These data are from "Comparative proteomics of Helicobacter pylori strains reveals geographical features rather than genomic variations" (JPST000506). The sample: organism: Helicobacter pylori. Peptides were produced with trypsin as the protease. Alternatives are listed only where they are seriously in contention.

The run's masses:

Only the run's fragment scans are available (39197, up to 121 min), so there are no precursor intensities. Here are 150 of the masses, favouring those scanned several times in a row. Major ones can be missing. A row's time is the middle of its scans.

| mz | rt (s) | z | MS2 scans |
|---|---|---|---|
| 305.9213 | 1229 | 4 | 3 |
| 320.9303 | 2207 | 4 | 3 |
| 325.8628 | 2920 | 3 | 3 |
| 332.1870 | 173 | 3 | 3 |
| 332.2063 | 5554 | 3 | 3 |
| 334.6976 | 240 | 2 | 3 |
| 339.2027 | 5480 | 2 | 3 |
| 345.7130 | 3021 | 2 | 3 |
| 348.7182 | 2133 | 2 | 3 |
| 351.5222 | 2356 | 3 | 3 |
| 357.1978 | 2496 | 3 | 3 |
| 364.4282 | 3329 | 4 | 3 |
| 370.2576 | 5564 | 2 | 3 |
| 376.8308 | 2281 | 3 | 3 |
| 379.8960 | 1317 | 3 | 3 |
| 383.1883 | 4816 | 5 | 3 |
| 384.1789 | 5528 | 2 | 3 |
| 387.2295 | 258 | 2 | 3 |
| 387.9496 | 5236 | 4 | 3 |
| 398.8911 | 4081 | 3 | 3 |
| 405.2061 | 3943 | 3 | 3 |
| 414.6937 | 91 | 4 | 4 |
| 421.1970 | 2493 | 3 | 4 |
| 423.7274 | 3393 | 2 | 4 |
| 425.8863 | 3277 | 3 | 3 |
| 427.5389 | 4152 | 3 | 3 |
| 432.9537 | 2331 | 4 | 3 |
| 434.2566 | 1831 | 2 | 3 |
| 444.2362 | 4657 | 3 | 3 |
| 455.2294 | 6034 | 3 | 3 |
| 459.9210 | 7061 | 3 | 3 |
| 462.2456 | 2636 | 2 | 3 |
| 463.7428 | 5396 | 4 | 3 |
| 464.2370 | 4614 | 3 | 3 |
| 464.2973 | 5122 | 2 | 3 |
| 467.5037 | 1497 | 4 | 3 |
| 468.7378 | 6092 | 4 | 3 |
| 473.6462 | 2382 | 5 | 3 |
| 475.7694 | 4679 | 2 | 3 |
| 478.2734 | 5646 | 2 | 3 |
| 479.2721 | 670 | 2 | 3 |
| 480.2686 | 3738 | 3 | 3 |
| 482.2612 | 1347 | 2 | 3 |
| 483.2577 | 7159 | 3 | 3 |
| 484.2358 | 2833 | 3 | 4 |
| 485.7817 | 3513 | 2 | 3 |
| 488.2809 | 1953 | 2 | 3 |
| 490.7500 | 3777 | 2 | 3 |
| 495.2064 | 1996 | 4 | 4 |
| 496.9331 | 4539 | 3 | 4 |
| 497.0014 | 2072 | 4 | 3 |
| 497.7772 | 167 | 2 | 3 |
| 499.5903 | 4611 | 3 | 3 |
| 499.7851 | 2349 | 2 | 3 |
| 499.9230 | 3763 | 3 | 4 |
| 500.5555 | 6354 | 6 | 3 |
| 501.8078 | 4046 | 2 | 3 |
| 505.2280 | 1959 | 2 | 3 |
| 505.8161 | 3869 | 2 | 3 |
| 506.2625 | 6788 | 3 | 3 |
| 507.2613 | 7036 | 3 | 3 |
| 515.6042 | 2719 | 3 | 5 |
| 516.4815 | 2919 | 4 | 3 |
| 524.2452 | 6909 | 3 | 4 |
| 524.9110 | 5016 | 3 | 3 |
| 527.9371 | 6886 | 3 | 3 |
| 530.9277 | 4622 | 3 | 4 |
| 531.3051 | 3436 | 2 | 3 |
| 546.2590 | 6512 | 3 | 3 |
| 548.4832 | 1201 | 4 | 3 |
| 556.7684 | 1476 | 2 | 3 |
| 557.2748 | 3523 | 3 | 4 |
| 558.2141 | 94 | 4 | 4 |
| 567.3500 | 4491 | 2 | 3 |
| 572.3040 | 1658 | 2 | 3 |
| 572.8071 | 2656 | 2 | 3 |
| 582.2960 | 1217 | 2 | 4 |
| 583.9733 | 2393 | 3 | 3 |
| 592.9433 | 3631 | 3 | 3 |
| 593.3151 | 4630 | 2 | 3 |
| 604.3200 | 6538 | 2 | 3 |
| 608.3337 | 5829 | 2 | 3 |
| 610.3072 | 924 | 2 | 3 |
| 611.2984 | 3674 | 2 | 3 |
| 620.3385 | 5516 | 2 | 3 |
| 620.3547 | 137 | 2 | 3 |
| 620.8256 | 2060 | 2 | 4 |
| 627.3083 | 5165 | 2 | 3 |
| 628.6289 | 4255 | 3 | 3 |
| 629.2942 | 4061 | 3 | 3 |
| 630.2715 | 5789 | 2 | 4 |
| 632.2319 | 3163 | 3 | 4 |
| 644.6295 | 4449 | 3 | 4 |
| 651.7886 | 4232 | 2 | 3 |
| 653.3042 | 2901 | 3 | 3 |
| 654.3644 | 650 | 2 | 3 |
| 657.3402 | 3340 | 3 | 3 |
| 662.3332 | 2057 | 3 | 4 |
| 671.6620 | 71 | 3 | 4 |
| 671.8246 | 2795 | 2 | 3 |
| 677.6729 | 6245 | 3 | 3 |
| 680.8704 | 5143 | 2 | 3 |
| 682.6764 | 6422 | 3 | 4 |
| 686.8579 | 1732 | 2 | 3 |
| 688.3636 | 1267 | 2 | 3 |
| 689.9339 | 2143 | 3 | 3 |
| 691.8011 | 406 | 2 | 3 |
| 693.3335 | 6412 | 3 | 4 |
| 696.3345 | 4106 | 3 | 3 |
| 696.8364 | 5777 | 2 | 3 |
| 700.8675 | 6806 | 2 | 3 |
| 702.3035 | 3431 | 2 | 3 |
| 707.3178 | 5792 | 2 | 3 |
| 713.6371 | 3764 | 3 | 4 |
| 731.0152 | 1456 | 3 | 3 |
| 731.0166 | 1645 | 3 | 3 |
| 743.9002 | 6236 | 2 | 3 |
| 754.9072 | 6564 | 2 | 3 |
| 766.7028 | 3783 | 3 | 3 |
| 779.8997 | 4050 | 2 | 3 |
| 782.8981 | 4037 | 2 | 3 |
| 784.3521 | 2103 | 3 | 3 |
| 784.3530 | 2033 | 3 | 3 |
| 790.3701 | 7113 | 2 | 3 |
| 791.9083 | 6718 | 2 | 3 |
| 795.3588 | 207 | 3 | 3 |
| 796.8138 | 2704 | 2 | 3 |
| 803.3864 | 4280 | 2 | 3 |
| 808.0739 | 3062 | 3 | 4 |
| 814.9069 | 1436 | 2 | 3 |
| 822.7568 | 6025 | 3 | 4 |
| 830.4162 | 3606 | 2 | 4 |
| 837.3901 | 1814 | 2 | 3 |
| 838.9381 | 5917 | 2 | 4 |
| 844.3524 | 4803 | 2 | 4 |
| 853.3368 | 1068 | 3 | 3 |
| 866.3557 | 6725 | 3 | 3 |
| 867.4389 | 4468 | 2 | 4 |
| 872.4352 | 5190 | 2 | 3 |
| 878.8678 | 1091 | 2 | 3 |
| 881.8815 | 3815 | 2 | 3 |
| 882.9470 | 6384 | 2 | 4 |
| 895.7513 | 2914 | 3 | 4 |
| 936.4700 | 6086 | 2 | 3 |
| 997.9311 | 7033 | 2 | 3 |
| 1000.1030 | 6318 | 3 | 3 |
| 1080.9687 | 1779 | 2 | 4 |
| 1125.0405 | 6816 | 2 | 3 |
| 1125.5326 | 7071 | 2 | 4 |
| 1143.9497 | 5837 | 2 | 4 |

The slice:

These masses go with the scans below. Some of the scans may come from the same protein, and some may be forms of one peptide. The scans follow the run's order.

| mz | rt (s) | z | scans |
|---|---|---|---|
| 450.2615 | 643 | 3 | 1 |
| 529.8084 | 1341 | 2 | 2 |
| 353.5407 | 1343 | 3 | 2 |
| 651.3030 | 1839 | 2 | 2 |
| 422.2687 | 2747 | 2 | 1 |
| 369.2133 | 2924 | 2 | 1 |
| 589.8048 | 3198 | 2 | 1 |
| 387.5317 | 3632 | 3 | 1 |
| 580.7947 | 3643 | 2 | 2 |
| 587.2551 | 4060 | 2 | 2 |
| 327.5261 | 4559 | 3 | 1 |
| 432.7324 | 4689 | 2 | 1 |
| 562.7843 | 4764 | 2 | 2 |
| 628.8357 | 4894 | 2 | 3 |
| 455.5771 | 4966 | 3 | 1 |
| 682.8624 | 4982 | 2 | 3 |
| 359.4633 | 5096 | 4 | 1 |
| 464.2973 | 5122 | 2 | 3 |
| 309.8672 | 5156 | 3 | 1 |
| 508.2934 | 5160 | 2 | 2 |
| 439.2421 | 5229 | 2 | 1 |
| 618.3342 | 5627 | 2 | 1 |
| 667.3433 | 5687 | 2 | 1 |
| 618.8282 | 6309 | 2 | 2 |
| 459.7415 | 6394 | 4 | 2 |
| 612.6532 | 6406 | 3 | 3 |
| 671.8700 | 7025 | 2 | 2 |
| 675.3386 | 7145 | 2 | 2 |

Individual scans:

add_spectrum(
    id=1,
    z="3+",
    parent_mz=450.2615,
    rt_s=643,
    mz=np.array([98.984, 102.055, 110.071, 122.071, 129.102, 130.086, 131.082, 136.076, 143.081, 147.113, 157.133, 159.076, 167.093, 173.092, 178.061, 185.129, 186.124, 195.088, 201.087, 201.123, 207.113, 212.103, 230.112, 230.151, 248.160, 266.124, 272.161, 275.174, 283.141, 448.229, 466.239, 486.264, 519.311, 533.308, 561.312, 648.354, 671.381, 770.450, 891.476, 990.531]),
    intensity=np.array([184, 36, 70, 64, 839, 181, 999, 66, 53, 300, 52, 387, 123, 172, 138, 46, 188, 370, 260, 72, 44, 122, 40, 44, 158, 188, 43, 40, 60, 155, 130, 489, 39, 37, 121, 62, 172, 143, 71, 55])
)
Peak annotations: 110.071 is immonium H | 129.102 is y1-H2O | 130.086 is y1-NH3 | 147.113 is y1 | 167.093 is a2 | 186.124 is y2-H2O | 195.088 is b2 | 266.124 is b3 | 272.161 is internal ALS | 275.174 is y3 | 283.141 is internal PNA | 448.229 is b5-H2O | 466.239 is b5 | 486.264 is y5 | 561.312 is b6-H2O | 671.381 is y7 | 770.450 is y8
Peptide call: GHALSIVGKPNAGK
Conf.: 99%
Alternative assignments: none close
Source protein: tRNA modification GTPase MnmE (mnmE, O25991)

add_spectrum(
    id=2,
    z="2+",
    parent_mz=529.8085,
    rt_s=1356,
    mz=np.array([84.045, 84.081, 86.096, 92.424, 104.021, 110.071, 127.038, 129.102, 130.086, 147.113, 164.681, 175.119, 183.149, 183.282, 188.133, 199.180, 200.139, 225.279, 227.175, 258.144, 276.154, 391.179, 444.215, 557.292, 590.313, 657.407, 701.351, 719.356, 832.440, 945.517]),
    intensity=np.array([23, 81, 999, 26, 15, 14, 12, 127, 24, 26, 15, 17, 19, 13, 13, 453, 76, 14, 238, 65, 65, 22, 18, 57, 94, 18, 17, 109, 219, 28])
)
Peak annotations: 84.045 is immonium E-H2O | 84.081 is immonium K-NH3 | 86.096 is immonium L/I | 129.102 is y1-H2O | 130.086 is y1-NH3 | 147.113 is y1 | 199.180 is a2 | 200.139 is internal AK | 227.175 is b2 | 258.144 is y2-H2O | 276.154 is y2 | 391.179 is y3 | 590.313 is y5 | 701.351 is y6-H2O | 719.356 is y6 | 832.440 is y7 | 945.517 is y8
Peptide call: ILLEAKDEK
Conf.: 99%
Alternative assignments: none close
Source protein: Phosphoglucosamine mutase (glmM, P25177)

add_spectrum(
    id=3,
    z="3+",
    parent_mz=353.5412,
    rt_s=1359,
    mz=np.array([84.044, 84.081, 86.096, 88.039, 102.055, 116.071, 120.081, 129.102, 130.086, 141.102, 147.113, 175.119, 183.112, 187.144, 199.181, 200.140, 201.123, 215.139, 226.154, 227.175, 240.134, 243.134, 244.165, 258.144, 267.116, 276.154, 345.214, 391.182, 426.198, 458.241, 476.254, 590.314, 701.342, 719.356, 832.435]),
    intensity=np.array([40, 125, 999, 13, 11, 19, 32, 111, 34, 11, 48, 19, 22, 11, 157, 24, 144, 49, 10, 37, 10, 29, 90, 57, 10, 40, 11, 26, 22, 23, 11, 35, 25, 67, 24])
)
Same neutral mass as scan 2, at another charge and at about the same time. Shared peaks include scan 2's b2, y1, y2, y3, y5, y6 and y7.
Peak annotations: 84.044 is immonium E-H2O | 84.081 is immonium K-NH3 | 86.096 is immonium L/I | 88.039 is immonium D | 102.055 is immonium E | 129.102 is y1-H2O | 130.086 is y1-NH3 | 147.113 is y1 | 199.181 is a2 | 200.140 is internal AK | 215.139 is internal LE-CO | 227.175 is b2 | 243.134 is internal LE | 258.144 is y2-H2O | 276.154 is y2 | 391.182 is y3 | 590.314 is y5 | 701.342 is y6-H2O | 719.356 is y6 | 832.435 is y7
Peptide call: ILLEAKDEK
Conf.: 99%
Alternative assignments: none close
Source protein: Phosphoglucosamine mutase (glmM, P25177)

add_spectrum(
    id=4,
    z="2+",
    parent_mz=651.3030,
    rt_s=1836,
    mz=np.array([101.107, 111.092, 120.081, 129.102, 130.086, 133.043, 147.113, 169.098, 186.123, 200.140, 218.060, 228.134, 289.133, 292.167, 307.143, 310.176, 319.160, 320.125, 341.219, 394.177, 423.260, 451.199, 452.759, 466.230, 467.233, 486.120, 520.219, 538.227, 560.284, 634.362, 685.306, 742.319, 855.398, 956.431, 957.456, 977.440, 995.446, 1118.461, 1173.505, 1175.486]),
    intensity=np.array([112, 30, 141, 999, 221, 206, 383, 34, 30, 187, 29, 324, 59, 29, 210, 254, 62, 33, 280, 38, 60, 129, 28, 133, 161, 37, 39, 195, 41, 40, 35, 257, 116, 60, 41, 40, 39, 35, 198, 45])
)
Peak annotations: 101.107 is a1 | 120.081 is immonium F | 129.102 is y1-H2O | 130.086 is y1-NH3 | 133.043 is immonium C(cam) | 147.113 is y1 | 169.098 is b2-NH3 | 186.123 is b2 | 218.060 is internal GC(+57.02) | 289.133 is y2-H2O | 307.143 is y2 | 394.177 is y3 | 451.199 is y4 | 520.219 is y5-H2O | 538.227 is y5 | 560.284 is b5 | 685.306 is y6 | 742.319 is y7 | 855.398 is y8 | 977.440 is b10-H2O | 995.446 is b10 | 1173.505 is y11
Peptide call: KGC(+57.02)TLGFSGSC(+57.02)K
Conf.: 99%
Alternative assignments: none close
Source protein: Putative beta-lactamase HcpD (hcpD, O24968)

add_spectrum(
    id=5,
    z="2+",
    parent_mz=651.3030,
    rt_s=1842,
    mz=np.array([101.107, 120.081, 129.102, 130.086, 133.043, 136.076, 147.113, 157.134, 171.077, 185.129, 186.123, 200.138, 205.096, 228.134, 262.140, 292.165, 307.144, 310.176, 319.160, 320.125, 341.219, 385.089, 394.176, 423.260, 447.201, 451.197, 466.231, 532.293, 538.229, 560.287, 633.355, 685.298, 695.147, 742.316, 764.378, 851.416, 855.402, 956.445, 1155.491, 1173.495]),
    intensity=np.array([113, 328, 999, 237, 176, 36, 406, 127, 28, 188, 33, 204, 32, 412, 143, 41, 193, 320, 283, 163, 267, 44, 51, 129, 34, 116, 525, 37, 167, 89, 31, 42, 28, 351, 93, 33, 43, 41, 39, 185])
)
The same precursor as scan 4 and at about the same time. The peaks in common include that scan's y2, y3, y4, y5, y6, y7, y8 and y11.
Peak annotations: 101.107 is a1 | 120.081 is immonium F | 129.102 is y1-H2O | 130.086 is y1-NH3 | 133.043 is immonium C(cam) | 147.113 is y1 | 186.123 is b2 | 307.144 is y2 | 394.176 is y3 | 447.201 is b4 | 451.197 is y4 | 532.293 is a5 | 538.229 is y5 | 560.287 is b5 | 685.298 is y6 | 742.316 is y7 | 764.378 is b7 | 851.416 is b8 | 855.402 is y8 | 956.445 is y9 | 1155.491 is b11 | 1173.495 is y11
Peptide call: KGC(+57.02)TLGFSGSC(+57.02)K
Conf.: 99%
Alternative assignments: none close
Source protein: Putative beta-lactamase HcpD (hcpD, O24968)

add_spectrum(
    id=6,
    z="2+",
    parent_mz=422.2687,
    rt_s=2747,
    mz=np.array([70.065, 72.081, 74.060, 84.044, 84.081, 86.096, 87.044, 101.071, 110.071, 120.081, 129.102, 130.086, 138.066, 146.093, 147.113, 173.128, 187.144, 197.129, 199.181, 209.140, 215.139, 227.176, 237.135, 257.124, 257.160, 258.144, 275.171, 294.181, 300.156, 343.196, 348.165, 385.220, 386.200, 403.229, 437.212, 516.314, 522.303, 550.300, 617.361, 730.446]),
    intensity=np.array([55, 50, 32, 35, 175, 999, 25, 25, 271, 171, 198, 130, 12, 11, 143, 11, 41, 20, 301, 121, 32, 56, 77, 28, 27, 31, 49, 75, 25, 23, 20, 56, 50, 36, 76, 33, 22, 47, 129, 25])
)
Peak annotations: 74.060 is immonium T | 84.044 is immonium Q-NH3 | 84.081 is immonium K-NH3 | 86.096 is immonium L/I | 101.071 is immonium Q | 129.102 is y1-H2O | 130.086 is y1-NH3 | 147.113 is y1 | 187.144 is internal LT-CO | 197.129 is internal LT-H2O | 199.181 is a2 | 215.139 is internal LT | 227.176 is b2 | 257.124 is internal QQ | 257.160 is y2-H2O | 258.144 is y2-NH3 | 275.171 is y2 | 343.196 is internal TIQ | 385.220 is y3-H2O | 386.200 is y3-NH3 | 403.229 is y3 | 516.314 is y4 | 617.361 is y5 | 730.446 is y6
Peptide call: LLTIQQK
Conf.: 99%
Alternative assignments: none close
Source protein: Thymidylate kinase (tmk, A0A6F8ESA3)

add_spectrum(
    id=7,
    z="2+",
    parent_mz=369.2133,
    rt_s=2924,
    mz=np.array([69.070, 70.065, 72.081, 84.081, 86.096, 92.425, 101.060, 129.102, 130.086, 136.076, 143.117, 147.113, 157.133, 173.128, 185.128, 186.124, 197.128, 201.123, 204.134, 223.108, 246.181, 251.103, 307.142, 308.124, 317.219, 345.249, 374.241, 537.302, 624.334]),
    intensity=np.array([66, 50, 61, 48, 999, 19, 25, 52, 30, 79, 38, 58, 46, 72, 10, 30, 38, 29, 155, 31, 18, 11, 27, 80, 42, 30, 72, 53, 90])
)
Peak annotations: 84.081 is immonium K-NH3 | 86.096 is immonium L/I | 129.102 is y1-H2O | 130.086 is y1-NH3 | 136.076 is immonium Y | 147.113 is y1 | 173.128 is a2 | 186.124 is y2-H2O | 201.123 is b2 | 204.134 is y2 | 223.108 is internal SY-CO | 251.103 is internal SY | 308.124 is internal SYG | 317.219 is y3 | 374.241 is y4 | 537.302 is y5 | 624.334 is y6
Peptide call: ISYGIGK
Conf.: 50%
Alternative assignments: ISYGLGK - 50%
Source protein: NADP-specific glutamate dehydrogenase (gdhA, Q9ZKD8)

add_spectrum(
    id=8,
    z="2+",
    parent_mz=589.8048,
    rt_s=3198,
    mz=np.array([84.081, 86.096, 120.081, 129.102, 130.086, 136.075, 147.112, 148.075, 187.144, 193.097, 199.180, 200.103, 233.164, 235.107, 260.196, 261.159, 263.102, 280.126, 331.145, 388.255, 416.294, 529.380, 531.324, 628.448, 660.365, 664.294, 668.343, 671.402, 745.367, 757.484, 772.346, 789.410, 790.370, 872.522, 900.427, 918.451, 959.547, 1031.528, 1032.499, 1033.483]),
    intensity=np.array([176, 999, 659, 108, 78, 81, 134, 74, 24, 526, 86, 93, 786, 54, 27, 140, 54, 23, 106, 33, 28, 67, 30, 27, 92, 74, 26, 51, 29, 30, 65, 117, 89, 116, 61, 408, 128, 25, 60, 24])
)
Peak annotations: 84.081 is immonium K-NH3 | 86.096 is immonium L/I | 120.081 is immonium F | 129.102 is y1-H2O | 130.086 is y1-NH3 | 147.112 is y1 | 233.164 is a2 | 261.159 is b2 | 531.324 is y4 | 660.365 is y5 | 789.410 is y6 | 918.451 is y7 | 1031.528 is y8 | 1032.499 is b8
Peptide call: FIEEERIDK
Conf.: 99%
Alternative assignments: none close
Source protein: GTPase Era (era, A0A7K1P1T8)

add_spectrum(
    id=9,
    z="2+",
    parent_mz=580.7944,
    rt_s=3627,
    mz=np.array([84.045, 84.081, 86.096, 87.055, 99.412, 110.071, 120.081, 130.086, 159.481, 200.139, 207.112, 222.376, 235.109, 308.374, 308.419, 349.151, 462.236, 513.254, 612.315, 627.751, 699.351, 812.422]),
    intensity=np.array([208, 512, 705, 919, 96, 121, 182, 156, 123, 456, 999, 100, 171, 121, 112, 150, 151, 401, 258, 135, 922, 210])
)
Peak annotations: 86.096 is immonium L/I | 87.055 is immonium N | 110.071 is immonium H | 120.081 is immonium F | 207.112 is a2 | 235.109 is b2 | 349.151 is b3 | 462.236 is b4 | 513.254 is y4 | 612.315 is y5 | 699.351 is y6
Peptide call: SFNISVSHNR
Conf.: 99%
Alternative assignments: none close
Source protein: GTPase Der (der, O25505)

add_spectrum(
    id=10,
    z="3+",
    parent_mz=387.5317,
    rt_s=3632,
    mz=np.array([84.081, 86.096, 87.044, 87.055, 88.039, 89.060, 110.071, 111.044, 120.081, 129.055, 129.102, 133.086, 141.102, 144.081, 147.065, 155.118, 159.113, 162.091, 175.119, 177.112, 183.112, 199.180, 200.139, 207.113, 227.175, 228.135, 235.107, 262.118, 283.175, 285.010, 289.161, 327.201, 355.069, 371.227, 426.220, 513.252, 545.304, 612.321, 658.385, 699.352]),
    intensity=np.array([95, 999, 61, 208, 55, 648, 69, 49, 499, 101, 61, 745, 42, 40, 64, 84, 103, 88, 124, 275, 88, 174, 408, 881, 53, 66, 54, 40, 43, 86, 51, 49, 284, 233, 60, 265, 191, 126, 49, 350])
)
Same neutral mass as scan 9, at another charge and at about the same time. Recurring here: scan 9's b2, y4, y5 and y6.
Peak annotations: 86.096 is immonium L/I | 87.055 is immonium N | 110.071 is immonium H | 120.081 is immonium F | 175.119 is y1 | 200.139 is internal NI-CO | 207.113 is a2 | 228.135 is internal NI | 235.107 is b2 | 262.118 is internal FN | 289.161 is y2 | 426.220 is y3 | 513.252 is y4 | 612.321 is y5 | 699.352 is y6
Peptide call: SFNISVSHNR
Conf.: 99%
Alternative assignments: none close
Source protein: GTPase Der (der, O25505)

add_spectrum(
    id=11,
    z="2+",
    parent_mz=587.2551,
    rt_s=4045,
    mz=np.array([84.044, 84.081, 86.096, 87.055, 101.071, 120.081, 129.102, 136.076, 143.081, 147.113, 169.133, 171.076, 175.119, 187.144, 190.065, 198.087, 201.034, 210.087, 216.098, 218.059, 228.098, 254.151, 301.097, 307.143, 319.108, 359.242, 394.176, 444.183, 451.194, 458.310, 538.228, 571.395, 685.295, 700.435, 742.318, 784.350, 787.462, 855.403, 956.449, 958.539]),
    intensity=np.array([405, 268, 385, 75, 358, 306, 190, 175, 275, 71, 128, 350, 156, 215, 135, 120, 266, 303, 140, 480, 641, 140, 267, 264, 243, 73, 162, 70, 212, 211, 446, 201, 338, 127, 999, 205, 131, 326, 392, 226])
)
Relative to scan 4, the neutral mass is about 128.10 Da lighter. Shared peaks include scan 4's y1, y2, y3, y4, y5, y6, y7 and y8.
Peak annotations: 84.081 is immonium K-NH3 | 86.096 is immonium L/I | 120.081 is immonium F | 129.102 is y1-H2O | 147.113 is y1 | 190.065 is a2 | 218.059 is b2 | 301.097 is b3-H2O | 307.143 is y2 | 319.108 is b3 | 394.176 is y3 | 451.194 is y4 | 538.228 is y5 | 685.295 is y6 | 742.318 is y7 | 855.403 is y8 | 956.449 is y9
Peptide call: GC(+57.02)TLGFSGSC(+57.02)K
Conf.: 99%
Alternative assignments: none close
Source protein: Putative beta-lactamase HcpD (hcpD, O24968)

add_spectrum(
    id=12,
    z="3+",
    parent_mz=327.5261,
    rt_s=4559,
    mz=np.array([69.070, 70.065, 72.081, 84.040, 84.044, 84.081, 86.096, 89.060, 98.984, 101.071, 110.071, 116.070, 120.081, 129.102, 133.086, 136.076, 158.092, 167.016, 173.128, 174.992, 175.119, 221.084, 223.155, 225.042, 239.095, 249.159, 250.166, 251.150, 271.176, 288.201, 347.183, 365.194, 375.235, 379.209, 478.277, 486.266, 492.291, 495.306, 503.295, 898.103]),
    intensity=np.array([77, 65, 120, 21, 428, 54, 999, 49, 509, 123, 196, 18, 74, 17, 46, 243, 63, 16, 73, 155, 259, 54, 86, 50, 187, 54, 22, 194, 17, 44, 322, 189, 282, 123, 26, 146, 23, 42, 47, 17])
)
Peak annotations: 84.044 is immonium Q-NH3 | 86.096 is immonium L/I | 101.071 is immonium Q | 110.071 is immonium H | 158.092 is y1-NH3 | 175.119 is y1 | 223.155 is a2 | 251.150 is b2 | 271.176 is y2-NH3 | 288.201 is y2 | 365.194 is b3 | 375.235 is y3 | 478.277 is b4 | 486.266 is y4-NH3 | 503.295 is y4
Peptide call: HLNLQSLR
Conf.: 99%
Alternative assignments: none close
Source protein: Phosphoglucosamine mutase (glmM, P25177)

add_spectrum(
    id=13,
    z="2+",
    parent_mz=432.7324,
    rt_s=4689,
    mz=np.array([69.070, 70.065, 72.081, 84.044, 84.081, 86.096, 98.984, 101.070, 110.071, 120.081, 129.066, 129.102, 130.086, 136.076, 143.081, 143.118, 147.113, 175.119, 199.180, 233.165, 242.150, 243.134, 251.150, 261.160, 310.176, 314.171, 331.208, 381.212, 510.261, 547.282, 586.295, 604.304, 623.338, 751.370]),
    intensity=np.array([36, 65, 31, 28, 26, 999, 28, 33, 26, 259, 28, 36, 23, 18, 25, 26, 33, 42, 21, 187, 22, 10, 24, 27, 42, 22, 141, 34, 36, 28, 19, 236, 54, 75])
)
Peak annotations: 72.081 is immonium V | 86.096 is immonium L/I | 120.081 is immonium F | 175.119 is y1 | 233.165 is a2 | 261.160 is b2 | 331.208 is y3 | 547.282 is y5 | 586.295 is y6-H2O | 604.304 is y6 | 751.370 is y7
Peptide call: IFGTDGVR
Conf.: 99%
Alternative assignments: none close
Source protein: Phosphoglucosamine mutase (glmM, P25177)

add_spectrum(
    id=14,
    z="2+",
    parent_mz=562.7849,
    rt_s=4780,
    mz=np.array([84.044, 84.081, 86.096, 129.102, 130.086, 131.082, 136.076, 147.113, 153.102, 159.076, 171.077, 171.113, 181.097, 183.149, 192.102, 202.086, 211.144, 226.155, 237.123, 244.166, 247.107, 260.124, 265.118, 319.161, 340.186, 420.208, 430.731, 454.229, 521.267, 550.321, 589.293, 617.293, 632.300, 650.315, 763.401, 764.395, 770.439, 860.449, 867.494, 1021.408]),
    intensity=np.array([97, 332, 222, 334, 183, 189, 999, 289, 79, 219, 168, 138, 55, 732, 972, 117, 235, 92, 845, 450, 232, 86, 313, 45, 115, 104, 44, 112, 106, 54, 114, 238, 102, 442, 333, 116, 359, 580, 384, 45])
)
Peak annotations: 84.044 is immonium E-H2O | 84.081 is immonium K-NH3 | 86.096 is immonium L/I | 129.102 is y1-H2O | 130.086 is y1-NH3 | 136.076 is immonium Y | 147.113 is y1 | 183.149 is internal PI-CO | 211.144 is internal PI | 226.155 is y2-H2O | 237.123 is a2 | 244.166 is y2 | 247.107 is b2-H2O | 265.118 is b2 | 340.186 is internal PIE | 430.731 is y7++ | 454.229 is internal PIEN | 521.267 is y4 | 617.293 is internal PIENY | 632.300 is y5-H2O | 650.315 is y5 | 763.401 is y6 | 860.449 is y7
Peptide call: YTPIENYPK
Conf.: 99%
Alternative assignments: none close
Source protein: a variant or close relative of NADP-specific glutamate dehydrogenase (gdhA, Q9ZKD8)

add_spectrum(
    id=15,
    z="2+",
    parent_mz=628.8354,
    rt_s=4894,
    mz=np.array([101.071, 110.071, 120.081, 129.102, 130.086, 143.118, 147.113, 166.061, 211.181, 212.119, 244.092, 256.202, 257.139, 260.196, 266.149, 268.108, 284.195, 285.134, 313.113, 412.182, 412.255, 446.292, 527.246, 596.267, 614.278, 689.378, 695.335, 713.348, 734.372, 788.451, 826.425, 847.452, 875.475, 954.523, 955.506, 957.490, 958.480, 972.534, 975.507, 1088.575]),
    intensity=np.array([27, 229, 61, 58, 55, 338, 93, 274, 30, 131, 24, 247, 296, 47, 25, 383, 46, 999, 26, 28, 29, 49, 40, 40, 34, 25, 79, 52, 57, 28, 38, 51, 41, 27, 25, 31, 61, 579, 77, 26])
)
Peak annotations: 110.071 is immonium H | 120.081 is immonium F | 129.102 is y1-H2O | 130.086 is y1-NH3 | 147.113 is y1 | 244.092 is internal NE | 257.139 is a2 | 260.196 is y2 | 285.134 is b2 | 446.292 is y4 | 527.246 is internal PSVNE | 614.278 is internal PSVNES | 689.378 is y6 | 788.451 is y7 | 875.475 is y8 | 954.523 is y9-H2O | 955.506 is y9-NH3 | 972.534 is y9
Peptide call: FHPSVNESVIK
Conf.: 99%
Alternative assignments: none close
Source protein: NADP-specific glutamate dehydrogenase (gdhA, Q9ZKD8)

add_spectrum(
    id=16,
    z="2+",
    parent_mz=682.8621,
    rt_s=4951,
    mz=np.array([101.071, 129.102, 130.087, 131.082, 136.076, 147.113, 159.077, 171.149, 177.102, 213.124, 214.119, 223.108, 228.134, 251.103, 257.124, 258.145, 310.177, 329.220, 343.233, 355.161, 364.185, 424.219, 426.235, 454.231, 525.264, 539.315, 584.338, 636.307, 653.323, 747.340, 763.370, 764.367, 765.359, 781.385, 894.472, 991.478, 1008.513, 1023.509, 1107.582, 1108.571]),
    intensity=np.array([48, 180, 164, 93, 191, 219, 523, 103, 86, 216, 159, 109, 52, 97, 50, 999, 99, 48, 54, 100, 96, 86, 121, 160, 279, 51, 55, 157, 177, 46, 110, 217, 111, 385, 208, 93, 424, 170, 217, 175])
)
Peak annotations: 101.071 is immonium Q | 129.102 is y1-H2O | 130.087 is y1-NH3 | 131.082 is a2 | 136.076 is immonium Y | 147.113 is y1 | 159.077 is b2 | 214.119 is internal VN | 228.134 is internal NI | 257.124 is internal QQ | 258.145 is b3 | 310.177 is y2 | 424.219 is y3 | 454.231 is b5-NH3 | 525.264 is y4 | 584.338 is b6 | 653.323 is y5 | 763.370 is y6-H2O | 781.385 is y6 | 894.472 is y7 | 991.478 is y8-NH3 | 1008.513 is y8 | 1107.582 is y9
Peptide call: TGVVNIQQTNYK
Conf.: 99%
Alternative assignments: none close
Source protein: SabA N-terminal extracellular adhesion domain-containing protein (BB432_01705, A0AAX0RKH3)

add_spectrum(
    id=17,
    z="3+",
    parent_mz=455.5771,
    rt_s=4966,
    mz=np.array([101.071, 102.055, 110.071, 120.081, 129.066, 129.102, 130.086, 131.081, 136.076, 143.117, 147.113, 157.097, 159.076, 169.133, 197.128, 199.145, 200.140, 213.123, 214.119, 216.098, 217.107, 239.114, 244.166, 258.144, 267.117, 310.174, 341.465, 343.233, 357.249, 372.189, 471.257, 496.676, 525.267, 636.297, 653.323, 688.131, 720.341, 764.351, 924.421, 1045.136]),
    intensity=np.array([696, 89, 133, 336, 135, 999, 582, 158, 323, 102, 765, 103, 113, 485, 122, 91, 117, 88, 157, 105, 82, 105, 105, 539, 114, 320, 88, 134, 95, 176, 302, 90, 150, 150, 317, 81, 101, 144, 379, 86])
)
Same neutral mass as scan 16, in a different charge state and at about the same time. Recurring here: that scan's b2, b3, y1, y2, y4 and y5.
Peak annotations: 101.071 is immonium Q | 129.102 is y1-H2O | 130.086 is y1-NH3 | 131.081 is a2 | 136.076 is immonium Y | 147.113 is y1 | 157.097 is internal GV | 159.076 is b2 | 199.145 is internal VV | 214.119 is internal VN | 216.098 is internal TN | 258.144 is b3 | 310.174 is y2 | 471.257 is b5 | 525.267 is y4 | 636.297 is y5-NH3 | 653.323 is y5 | 764.351 is y6-NH3
Peptide call: TGVVNIQQTNYK
Conf.: 99%
Alternative assignments: none close
Source protein: SabA N-terminal extracellular adhesion domain-containing protein (BB432_01705, A0AAX0RKH3)

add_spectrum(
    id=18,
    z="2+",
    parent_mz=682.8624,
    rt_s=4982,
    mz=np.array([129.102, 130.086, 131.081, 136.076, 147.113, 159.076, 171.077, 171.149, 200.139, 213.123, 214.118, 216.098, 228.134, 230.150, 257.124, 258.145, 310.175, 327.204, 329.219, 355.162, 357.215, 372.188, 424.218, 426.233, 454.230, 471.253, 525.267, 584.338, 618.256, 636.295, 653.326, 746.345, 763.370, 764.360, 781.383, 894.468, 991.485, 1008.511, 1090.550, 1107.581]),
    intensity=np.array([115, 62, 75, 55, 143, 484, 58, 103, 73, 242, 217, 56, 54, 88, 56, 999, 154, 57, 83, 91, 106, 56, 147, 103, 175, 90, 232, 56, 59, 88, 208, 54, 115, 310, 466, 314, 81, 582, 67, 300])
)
Same precursor as scan 16. The peaks in common include that scan's y2, y3, y4, y5, y6, y7, y8 and y9.
Peak annotations: 129.102 is y1-H2O | 130.086 is y1-NH3 | 131.081 is a2 | 136.076 is immonium Y | 147.113 is y1 | 159.076 is b2 | 200.139 is internal NI-CO | 214.118 is internal VN | 216.098 is internal TN | 228.134 is internal NI | 230.150 is a3 | 257.124 is internal QQ | 258.145 is b3 | 310.175 is y2 | 327.204 is internal VNI | 329.219 is a4 | 357.215 is b4 | 424.218 is y3 | 454.230 is b5-NH3 | 471.253 is b5 | 525.267 is y4 | 584.338 is b6 | 636.295 is y5-NH3 | 653.326 is y5 | 763.370 is y6-H2O | 764.360 is y6-NH3 | 781.383 is y6 | 894.468 is y7 | 991.485 is y8-NH3 | 1008.511 is y8 | 1090.550 is y9-NH3 | 1107.581 is y9
Peptide call: TGVVNIQQTNYK
Conf.: 99%
Alternative assignments: none close
Source protein: SabA N-terminal extracellular adhesion domain-containing protein (BB432_01705, A0AAX0RKH3)

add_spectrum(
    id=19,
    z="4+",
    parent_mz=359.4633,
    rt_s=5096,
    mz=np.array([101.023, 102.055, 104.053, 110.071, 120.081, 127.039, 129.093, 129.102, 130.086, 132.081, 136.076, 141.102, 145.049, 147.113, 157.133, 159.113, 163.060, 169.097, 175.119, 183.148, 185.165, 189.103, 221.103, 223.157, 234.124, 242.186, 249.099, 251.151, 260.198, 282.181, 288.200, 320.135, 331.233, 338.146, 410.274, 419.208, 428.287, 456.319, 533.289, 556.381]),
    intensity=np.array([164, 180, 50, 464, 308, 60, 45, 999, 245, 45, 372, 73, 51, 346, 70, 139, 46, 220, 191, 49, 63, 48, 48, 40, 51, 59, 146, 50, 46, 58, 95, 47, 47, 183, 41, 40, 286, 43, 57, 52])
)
Peak annotations: 102.055 is immonium E | 110.071 is immonium H | 129.102 is y1-H2O | 130.086 is y1-NH3 | 147.113 is y1 | 242.186 is y2-H2O | 260.198 is y2 | 282.181 is internal PAL | 320.135 is b3-H2O | 331.233 is y3 | 338.146 is b3 | 410.274 is y4-H2O | 428.287 is y4 | 556.381 is y5
Peptide call: AEHIESVIKPALK
Conf.: 99%
Alternative assignments: none close
Source protein: Thymidylate kinase (tmk, A0A6F8ESA3)

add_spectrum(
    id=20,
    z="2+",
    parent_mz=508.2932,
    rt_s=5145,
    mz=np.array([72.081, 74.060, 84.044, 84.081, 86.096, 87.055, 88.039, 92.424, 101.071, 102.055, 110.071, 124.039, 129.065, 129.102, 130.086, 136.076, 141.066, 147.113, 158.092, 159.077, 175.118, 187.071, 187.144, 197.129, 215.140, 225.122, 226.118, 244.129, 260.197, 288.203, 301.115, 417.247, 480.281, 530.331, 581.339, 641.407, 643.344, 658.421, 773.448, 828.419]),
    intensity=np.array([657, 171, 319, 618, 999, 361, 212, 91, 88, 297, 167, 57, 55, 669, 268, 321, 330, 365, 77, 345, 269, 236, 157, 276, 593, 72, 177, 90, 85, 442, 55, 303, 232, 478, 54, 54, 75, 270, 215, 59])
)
Peak annotations: 84.044 is immonium E-H2O | 84.081 is immonium K-NH3 | 86.096 is immonium L/I | 88.039 is immonium D | 102.055 is a1 | 158.092 is y1-NH3 | 175.118 is y1 | 215.140 is a2 | 225.122 is b2-H2O | 288.203 is y2 | 417.247 is y3 | 530.331 is y4 | 581.339 is b5-H2O | 641.407 is y5-NH3 | 658.421 is y5 | 773.448 is y6
Peptide call: ELDKLEIR
Conf.: 99%
Alternative assignments: none close
Source protein: Phosphoglucosamine mutase (glmM, P25177)
Apparently also in the isolation window: GENAYGYLK/2 at m/z 507.75, with 147.113 is y1 | 187.071 is b2 | 260.197 is y2 | 301.115 is b3 | 480.281 is y4 | 643.344 is y5 | 828.419 is y7

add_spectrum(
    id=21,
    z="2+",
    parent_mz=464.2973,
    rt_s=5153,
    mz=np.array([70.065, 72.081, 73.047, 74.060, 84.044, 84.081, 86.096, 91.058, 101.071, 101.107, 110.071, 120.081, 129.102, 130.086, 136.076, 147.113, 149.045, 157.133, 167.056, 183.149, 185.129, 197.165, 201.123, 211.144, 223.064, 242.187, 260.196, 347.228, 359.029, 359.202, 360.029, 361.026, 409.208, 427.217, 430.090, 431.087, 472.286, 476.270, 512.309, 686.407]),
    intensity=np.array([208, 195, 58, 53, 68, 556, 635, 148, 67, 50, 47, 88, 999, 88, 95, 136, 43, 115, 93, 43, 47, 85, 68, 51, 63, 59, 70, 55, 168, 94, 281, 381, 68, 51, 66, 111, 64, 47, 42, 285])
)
Peak annotations: 70.065 is immonium P | 84.044 is immonium E-H2O | 84.081 is immonium K-NH3 | 86.096 is immonium L/I | 101.107 is a1 | 129.102 is y1-H2O | 130.086 is y1-NH3 | 147.113 is y1 | 242.187 is b2 | 260.196 is y2 | 347.228 is y3 | 427.217 is internal PLES | 476.270 is y4 | 686.407 is y6
Peptide call: KLPLESLK
Conf.: 99%
Alternative assignments: none close
Source protein: a variant or close relative of Phosphoglucosamine mutase (glmM, P25177)

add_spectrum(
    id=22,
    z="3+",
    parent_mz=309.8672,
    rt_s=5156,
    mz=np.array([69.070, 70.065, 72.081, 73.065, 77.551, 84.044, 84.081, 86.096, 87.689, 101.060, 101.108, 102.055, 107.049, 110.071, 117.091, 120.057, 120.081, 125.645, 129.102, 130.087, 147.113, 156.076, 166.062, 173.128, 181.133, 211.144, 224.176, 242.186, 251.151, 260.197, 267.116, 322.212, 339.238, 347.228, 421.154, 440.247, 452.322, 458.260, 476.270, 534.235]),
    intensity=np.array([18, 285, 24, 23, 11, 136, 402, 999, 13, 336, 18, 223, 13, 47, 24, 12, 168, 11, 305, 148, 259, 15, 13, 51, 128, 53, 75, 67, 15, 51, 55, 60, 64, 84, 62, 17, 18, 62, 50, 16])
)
Same neutral mass as scan 21, at another charge and at about the same time. Recurring here: scan 21's b2, y1, y2, y3 and y4.
Peak annotations: 70.065 is immonium P | 84.044 is immonium E-H2O | 84.081 is immonium K-NH3 | 86.096 is immonium L/I | 101.108 is a1 | 102.055 is immonium E | 129.102 is y1-H2O | 130.087 is y1-NH3 | 147.113 is y1 | 211.144 is internal LP | 224.176 is b2-H2O | 242.186 is b2 | 260.197 is y2 | 322.212 is b3-NH3 | 339.238 is b3 | 347.228 is y3 | 452.322 is b4 | 458.260 is y4-H2O | 476.270 is y4
Peptide call: KLPLESLK
Conf.: 99%
Alternative assignments: none close
Source protein: a variant or close relative of Phosphoglucosamine mutase (glmM, P25177)

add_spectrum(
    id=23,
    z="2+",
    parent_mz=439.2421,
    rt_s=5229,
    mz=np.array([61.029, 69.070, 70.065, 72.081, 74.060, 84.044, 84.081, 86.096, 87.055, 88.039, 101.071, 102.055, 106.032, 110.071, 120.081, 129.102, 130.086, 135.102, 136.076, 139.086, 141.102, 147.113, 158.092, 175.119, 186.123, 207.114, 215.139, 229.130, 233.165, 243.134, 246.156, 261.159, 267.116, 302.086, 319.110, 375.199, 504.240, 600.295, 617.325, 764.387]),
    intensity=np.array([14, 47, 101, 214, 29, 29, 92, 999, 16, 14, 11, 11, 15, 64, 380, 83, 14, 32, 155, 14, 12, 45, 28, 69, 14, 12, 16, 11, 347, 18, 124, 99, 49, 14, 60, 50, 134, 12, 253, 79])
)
Peak annotations: 84.044 is immonium E-H2O | 86.096 is immonium L/I | 102.055 is immonium E | 120.081 is immonium F | 158.092 is y1-NH3 | 175.119 is y1 | 215.139 is internal IE-CO | 229.130 is y2-NH3 | 233.165 is a2 | 243.134 is internal IE | 246.156 is y2 | 261.159 is b2 | 375.199 is y3 | 504.240 is y4 | 600.295 is y5-NH3 | 617.325 is y5 | 764.387 is y6
Peptide call: IFIEEAR
Conf.: 99%
Alternative assignments: none close
Source protein: tRNA modification GTPase MnmE (mnmE, O25991)

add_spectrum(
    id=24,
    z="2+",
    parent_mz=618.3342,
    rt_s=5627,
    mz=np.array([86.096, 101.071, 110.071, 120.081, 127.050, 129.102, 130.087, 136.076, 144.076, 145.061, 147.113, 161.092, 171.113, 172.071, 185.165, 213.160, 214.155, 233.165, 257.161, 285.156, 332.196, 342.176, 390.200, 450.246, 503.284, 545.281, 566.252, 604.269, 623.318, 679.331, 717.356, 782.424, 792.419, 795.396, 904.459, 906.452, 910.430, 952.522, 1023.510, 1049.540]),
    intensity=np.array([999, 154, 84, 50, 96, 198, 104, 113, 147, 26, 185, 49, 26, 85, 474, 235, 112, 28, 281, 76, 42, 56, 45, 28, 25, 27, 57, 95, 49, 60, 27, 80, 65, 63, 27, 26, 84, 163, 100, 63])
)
Peak annotations: 86.096 is immonium L/I | 129.102 is y1-H2O | 130.087 is y1-NH3 | 136.076 is immonium Y | 144.076 is internal NG-CO | 147.113 is y1 | 172.071 is internal NG | 185.165 is a2 | 213.160 is b2 | 623.318 is y6 | 795.396 is y8 | 910.430 is y9 | 1023.510 is y10
Peptide call: IVLDTANGAAYK
Conf.: 90%
Alternative assignments: none close
Source protein: Phosphoglucosamine mutase (glmM, P25177)

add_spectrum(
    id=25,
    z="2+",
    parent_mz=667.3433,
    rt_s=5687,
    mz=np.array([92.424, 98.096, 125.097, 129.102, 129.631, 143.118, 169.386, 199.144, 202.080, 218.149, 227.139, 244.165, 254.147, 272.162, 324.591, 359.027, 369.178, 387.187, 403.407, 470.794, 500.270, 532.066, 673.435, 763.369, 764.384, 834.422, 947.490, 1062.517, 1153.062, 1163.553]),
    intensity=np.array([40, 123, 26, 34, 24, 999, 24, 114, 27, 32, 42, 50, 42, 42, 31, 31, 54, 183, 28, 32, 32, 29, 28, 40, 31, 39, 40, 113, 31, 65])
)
Peak annotations: 129.102 is y1-H2O | 143.118 is a1 | 218.149 is y2 | 244.165 is a2 | 254.147 is b2-H2O | 272.162 is b2 | 369.178 is b3-H2O | 387.187 is b3 | 500.270 is b4 | 763.369 is y7 | 834.422 is y8 | 947.490 is y9 | 1062.517 is y10 | 1163.553 is y11
Peptide call: (+57.02)-ITDLAQC(+57.02)ASVAK
Conf.: 85%
Alternative assignments: none close
Source protein: Cystathionine gamma-synthase (ECC12_03140, A0A438PVM0)

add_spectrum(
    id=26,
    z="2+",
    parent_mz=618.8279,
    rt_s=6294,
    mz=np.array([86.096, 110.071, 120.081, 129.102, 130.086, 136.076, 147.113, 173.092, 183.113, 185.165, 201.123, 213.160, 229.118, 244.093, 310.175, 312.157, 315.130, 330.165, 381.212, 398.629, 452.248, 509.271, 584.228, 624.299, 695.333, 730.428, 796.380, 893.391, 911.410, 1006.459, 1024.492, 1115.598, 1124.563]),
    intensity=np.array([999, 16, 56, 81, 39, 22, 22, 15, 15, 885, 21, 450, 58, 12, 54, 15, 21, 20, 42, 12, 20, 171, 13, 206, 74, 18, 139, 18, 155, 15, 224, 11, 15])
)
Compared with scan 24, this peptide measures about 0.99 Da heavier. The peaks in common include that scan's b2 and y1. Shifted by that mass: scan 24's y6 to 624.299, y8 to 796.380, y9 to 911.410, y10 to 1024.492.
Peak annotations: 86.096 is immonium L/I | 129.102 is y1-H2O | 130.086 is y1-NH3 | 136.076 is immonium Y | 147.113 is y1 | 173.092 is internal TA | 185.165 is a2 | 201.123 is internal LD-CO | 213.160 is b2 | 229.118 is internal LD | 244.093 is internal AN(+0.98)G | 310.175 is y2 | 312.157 is internal LDT-H2O | 315.130 is internal AN(+0.98)GA | 330.165 is internal LDT | 381.212 is y3 | 452.248 is y4 | 509.271 is y5 | 624.299 is y6 | 695.333 is y7 | 796.380 is y8 | 893.391 is y9-H2O | 911.410 is y9 | 1024.492 is y10
Peptide call: IVLDTAN(+0.98)GAAYK
Conf.: 99%
Alternative assignments: none close
Source protein: Phosphoglucosamine mutase (glmM, P25177)

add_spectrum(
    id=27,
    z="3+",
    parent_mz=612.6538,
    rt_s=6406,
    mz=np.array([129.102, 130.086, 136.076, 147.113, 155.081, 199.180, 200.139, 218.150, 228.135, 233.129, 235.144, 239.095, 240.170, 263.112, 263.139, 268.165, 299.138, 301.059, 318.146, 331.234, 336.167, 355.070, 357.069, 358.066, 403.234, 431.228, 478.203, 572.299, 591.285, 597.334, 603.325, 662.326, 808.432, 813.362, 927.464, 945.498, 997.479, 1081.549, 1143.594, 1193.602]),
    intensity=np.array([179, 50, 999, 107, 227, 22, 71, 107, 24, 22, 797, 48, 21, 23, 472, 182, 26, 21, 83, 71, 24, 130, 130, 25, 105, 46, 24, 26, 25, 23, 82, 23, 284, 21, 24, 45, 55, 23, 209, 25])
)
Peak annotations: 129.102 is y1-H2O | 130.086 is y1-NH3 | 136.076 is immonium Y | 147.113 is y1 | 155.081 is internal PG | 200.139 is y2-H2O | 218.150 is y2 | 235.144 is a2 | 263.139 is b2 | 268.165 is internal PGL | 318.146 is internal YPG | 331.234 is y3 | 336.167 is internal PTH | 431.228 is internal YPGL | 478.203 is internal PNHE | 572.299 is y10++ | 591.285 is internal PNHEL | 597.334 is y5 | 603.325 is internal PGLPTH | 662.326 is internal PNHELA | 808.432 is y7 | 945.498 is y8 | 1143.594 is y10
Peptide call: VYYPGLPTHPNHELAK
Conf.: 99%
Alternative assignments: none close
Source protein: Cystathionine gamma-synthase (ECC12_03140, A0A438PVM0)

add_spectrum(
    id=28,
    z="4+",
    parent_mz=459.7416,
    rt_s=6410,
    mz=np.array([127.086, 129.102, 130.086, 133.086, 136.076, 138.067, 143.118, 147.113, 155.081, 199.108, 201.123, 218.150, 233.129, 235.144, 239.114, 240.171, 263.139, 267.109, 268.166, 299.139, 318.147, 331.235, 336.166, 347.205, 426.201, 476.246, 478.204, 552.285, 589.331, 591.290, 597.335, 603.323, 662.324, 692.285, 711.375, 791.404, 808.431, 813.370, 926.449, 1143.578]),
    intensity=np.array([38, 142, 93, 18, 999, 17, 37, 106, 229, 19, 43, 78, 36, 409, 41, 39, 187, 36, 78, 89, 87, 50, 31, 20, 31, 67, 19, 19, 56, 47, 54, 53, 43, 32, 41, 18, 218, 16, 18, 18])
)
The same neutral mass as scan 27, at another charge and at about the same time. The peaks in common include that scan's b2, y1, y2, y3, y5, y7 and y10.
Peak annotations: 127.086 is internal PG-CO | 129.102 is y1-H2O | 130.086 is y1-NH3 | 136.076 is immonium Y | 147.113 is y1 | 155.081 is internal PG | 199.108 is internal PT | 201.123 is y2-NH3 | 218.150 is y2 | 235.144 is a2 | 239.114 is internal TH | 263.139 is b2 | 267.109 is internal HE | 268.166 is internal PGL | 318.147 is internal YPG | 331.235 is y3 | 336.166 is internal PTH | 426.201 is b3 | 478.204 is internal PNHE | 591.290 is internal PNHEL | 597.335 is y5 | 603.323 is internal PGLPTH | 662.324 is internal PNHELA | 711.375 is y6 | 791.404 is y7-NH3 | 808.431 is y7 | 1143.578 is y10
Peptide call: VYYPGLPTHPNHELAK
Conf.: 99%
Alternative assignments: none close
Source protein: Cystathionine gamma-synthase (ECC12_03140, A0A438PVM0)

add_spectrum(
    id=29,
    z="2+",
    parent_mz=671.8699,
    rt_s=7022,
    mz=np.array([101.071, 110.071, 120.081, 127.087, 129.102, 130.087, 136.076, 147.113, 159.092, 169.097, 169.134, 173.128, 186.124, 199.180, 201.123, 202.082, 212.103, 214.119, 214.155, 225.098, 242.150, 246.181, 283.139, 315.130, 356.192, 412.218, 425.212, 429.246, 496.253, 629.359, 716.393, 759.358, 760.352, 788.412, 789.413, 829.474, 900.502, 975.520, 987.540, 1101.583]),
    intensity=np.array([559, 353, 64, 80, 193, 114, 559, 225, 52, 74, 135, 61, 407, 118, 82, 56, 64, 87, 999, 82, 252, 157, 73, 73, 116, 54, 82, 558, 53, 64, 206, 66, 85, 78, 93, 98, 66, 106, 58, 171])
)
Peak annotations: 101.071 is a1 | 129.102 is y1-H2O | 130.087 is y1-NH3 | 147.113 is y1 | 201.123 is y2-NH3 | 202.082 is internal NS | 212.103 is internal PN | 214.155 is a2 | 242.150 is b2 | 283.139 is internal PNA | 356.192 is b3 | 412.218 is y4-NH3 | 425.212 is b4-H2O | 429.246 is y4 | 496.253 is b5-H2O | 629.359 is y6 | 716.393 is y7 | 829.474 is y8 | 900.502 is y9 | 987.540 is y10 | 1101.583 is y11
Peptide call: (+57.02)-AINSAISSLPNAK
Conf.: 65%
Alternative assignments: none close
Source protein: SabA N-terminal extracellular adhesion domain-containing protein (BB432_01705, A0AAX0RKH3), if the peptide is right

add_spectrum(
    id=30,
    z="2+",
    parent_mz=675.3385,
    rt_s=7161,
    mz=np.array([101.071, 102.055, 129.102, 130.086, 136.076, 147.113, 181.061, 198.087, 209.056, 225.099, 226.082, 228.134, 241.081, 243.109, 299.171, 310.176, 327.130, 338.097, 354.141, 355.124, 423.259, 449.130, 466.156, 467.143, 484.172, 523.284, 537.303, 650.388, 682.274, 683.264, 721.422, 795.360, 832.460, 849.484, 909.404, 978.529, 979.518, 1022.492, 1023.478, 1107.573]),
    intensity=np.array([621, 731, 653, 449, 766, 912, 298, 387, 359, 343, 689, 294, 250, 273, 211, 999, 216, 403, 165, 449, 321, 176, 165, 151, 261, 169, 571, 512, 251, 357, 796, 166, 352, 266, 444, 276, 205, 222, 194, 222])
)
Peak annotations: 101.071 is a1 | 102.055 is immonium E | 129.102 is y1-H2O | 130.086 is y1-NH3 | 136.076 is immonium Y | 147.113 is y1 | 225.099 is b2-H2O | 226.082 is b2-NH3 | 228.134 is internal LN | 243.109 is b2 | 299.171 is internal ALN | 310.176 is y2 | 354.141 is b3-H2O | 355.124 is b3-NH3 | 423.259 is y3 | 484.172 is b4-NH3 | 537.303 is y4 | 650.388 is y5 | 682.274 is b6-H2O | 683.264 is b6-NH3 | 721.422 is y6 | 795.360 is b7-H2O | 832.460 is y7-NH3 | 849.484 is y7 | 909.404 is b8-H2O | 978.529 is y8 | 1022.492 is b9-H2O | 1023.478 is b9-NH3 | 1107.573 is y9
Peptide call: QNEEQALNLYK
Conf.: 99%
Alternative assignments: none close
Source protein: a variant or close relative of Putative beta-lactamase HcpD (hcpD, O24968)

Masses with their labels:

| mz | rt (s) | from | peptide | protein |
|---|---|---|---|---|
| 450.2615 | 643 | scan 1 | GHALSIVGKPNAGK | mnmE |
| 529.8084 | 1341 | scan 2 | ILLEAKDEK | glmM |
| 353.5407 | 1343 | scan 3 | ILLEAKDEK | glmM |
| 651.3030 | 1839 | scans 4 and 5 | KGC(+57.02)TLGFSGSC(+57.02)K | hcpD |
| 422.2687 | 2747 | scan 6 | LLTIQQK | tmk |
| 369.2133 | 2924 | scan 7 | ISYGIGK (I or L uncertain) | gdhA |
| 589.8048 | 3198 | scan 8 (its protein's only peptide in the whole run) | FIEEERIDK | era (rests on one peptide) |
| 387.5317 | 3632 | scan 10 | SFNISVSHNR | der |
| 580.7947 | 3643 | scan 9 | SFNISVSHNR | der |
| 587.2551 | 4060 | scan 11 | GC(+57.02)TLGFSGSC(+57.02)K | hcpD |
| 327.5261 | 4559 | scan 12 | HLNLQSLR | glmM |
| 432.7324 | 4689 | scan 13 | IFGTDGVR | glmM |
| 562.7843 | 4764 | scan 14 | YTPIENYPK | a variant or close relative of gdhA |
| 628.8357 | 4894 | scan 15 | FHPSVNESVIK | gdhA |
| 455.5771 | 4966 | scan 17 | TGVVNIQQTNYK | SabA N-terminal extracellular adhesion domain-containing protein (A0AAX0RKH3) |
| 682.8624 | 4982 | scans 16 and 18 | TGVVNIQQTNYK | SabA N-terminal extracellular adhesion domain-containing protein (A0AAX0RKH3) |
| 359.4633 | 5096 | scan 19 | AEHIESVIKPALK | tmk |
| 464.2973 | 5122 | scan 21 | KLPLESLK | a variant or close relative of glmM |
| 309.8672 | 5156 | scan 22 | KLPLESLK | a variant or close relative of glmM |
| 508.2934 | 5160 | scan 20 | ELDKLEIR | glmM |
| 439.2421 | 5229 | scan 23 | IFIEEAR | mnmE |
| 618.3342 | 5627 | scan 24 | IVLDTANGAAYK | glmM |
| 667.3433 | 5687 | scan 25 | (+57.02)-ITDLAQC(+57.02)ASVAK | Cystathionine gamma-synthase (A0A438PVM0) |
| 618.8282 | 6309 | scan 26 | IVLDTAN(+0.98)GAAYK | glmM |
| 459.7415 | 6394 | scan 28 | VYYPGLPTHPNHELAK | Cystathionine gamma-synthase (A0A438PVM0) |
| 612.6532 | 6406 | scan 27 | VYYPGLPTHPNHELAK | Cystathionine gamma-synthase (A0A438PVM0) |
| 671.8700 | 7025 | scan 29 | (+57.02)-AINSAISSLPNAK (uncertain) | SabA N-terminal extracellular adhesion domain-containing protein (A0AAX0RKH3), if the peptide is right |
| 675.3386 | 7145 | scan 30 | QNEEQALNLYK | a variant or close relative of hcpD |

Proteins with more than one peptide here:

- Scans 1 and 23: 2 peptides of tRNA modification GTPase MnmE (mnmE, O25991). These scans cover residues 162-168 and 224-237 of its 461 residues.
- Scans 2, 3, 12, 13, 20, 21, 22, 24 and 26: 6 peptides of Phosphoglucosamine mutase (glmM, P25177) or of its close relatives.
- Scans 4, 5, 11 and 30: 3 peptides of Putative beta-lactamase HcpD (hcpD, O24968) or of its close relatives.
- Scans 6 and 19: 2 peptides of Thymidylate kinase (tmk, A0A6F8ESA3). These scans cover residues 65-77 and 145-151 of its 191 residues.
- Scans 7, 14 and 15: 3 peptides of NADP-specific glutamate dehydrogenase (gdhA, Q9ZKD8) or of its close relatives.
- Scans 25, 27 and 28: 2 peptides of Cystathionine gamma-synthase (ECC12_03140, A0A438PVM0). These scans cover residues 150-161 and 272-287 of its 380 residues.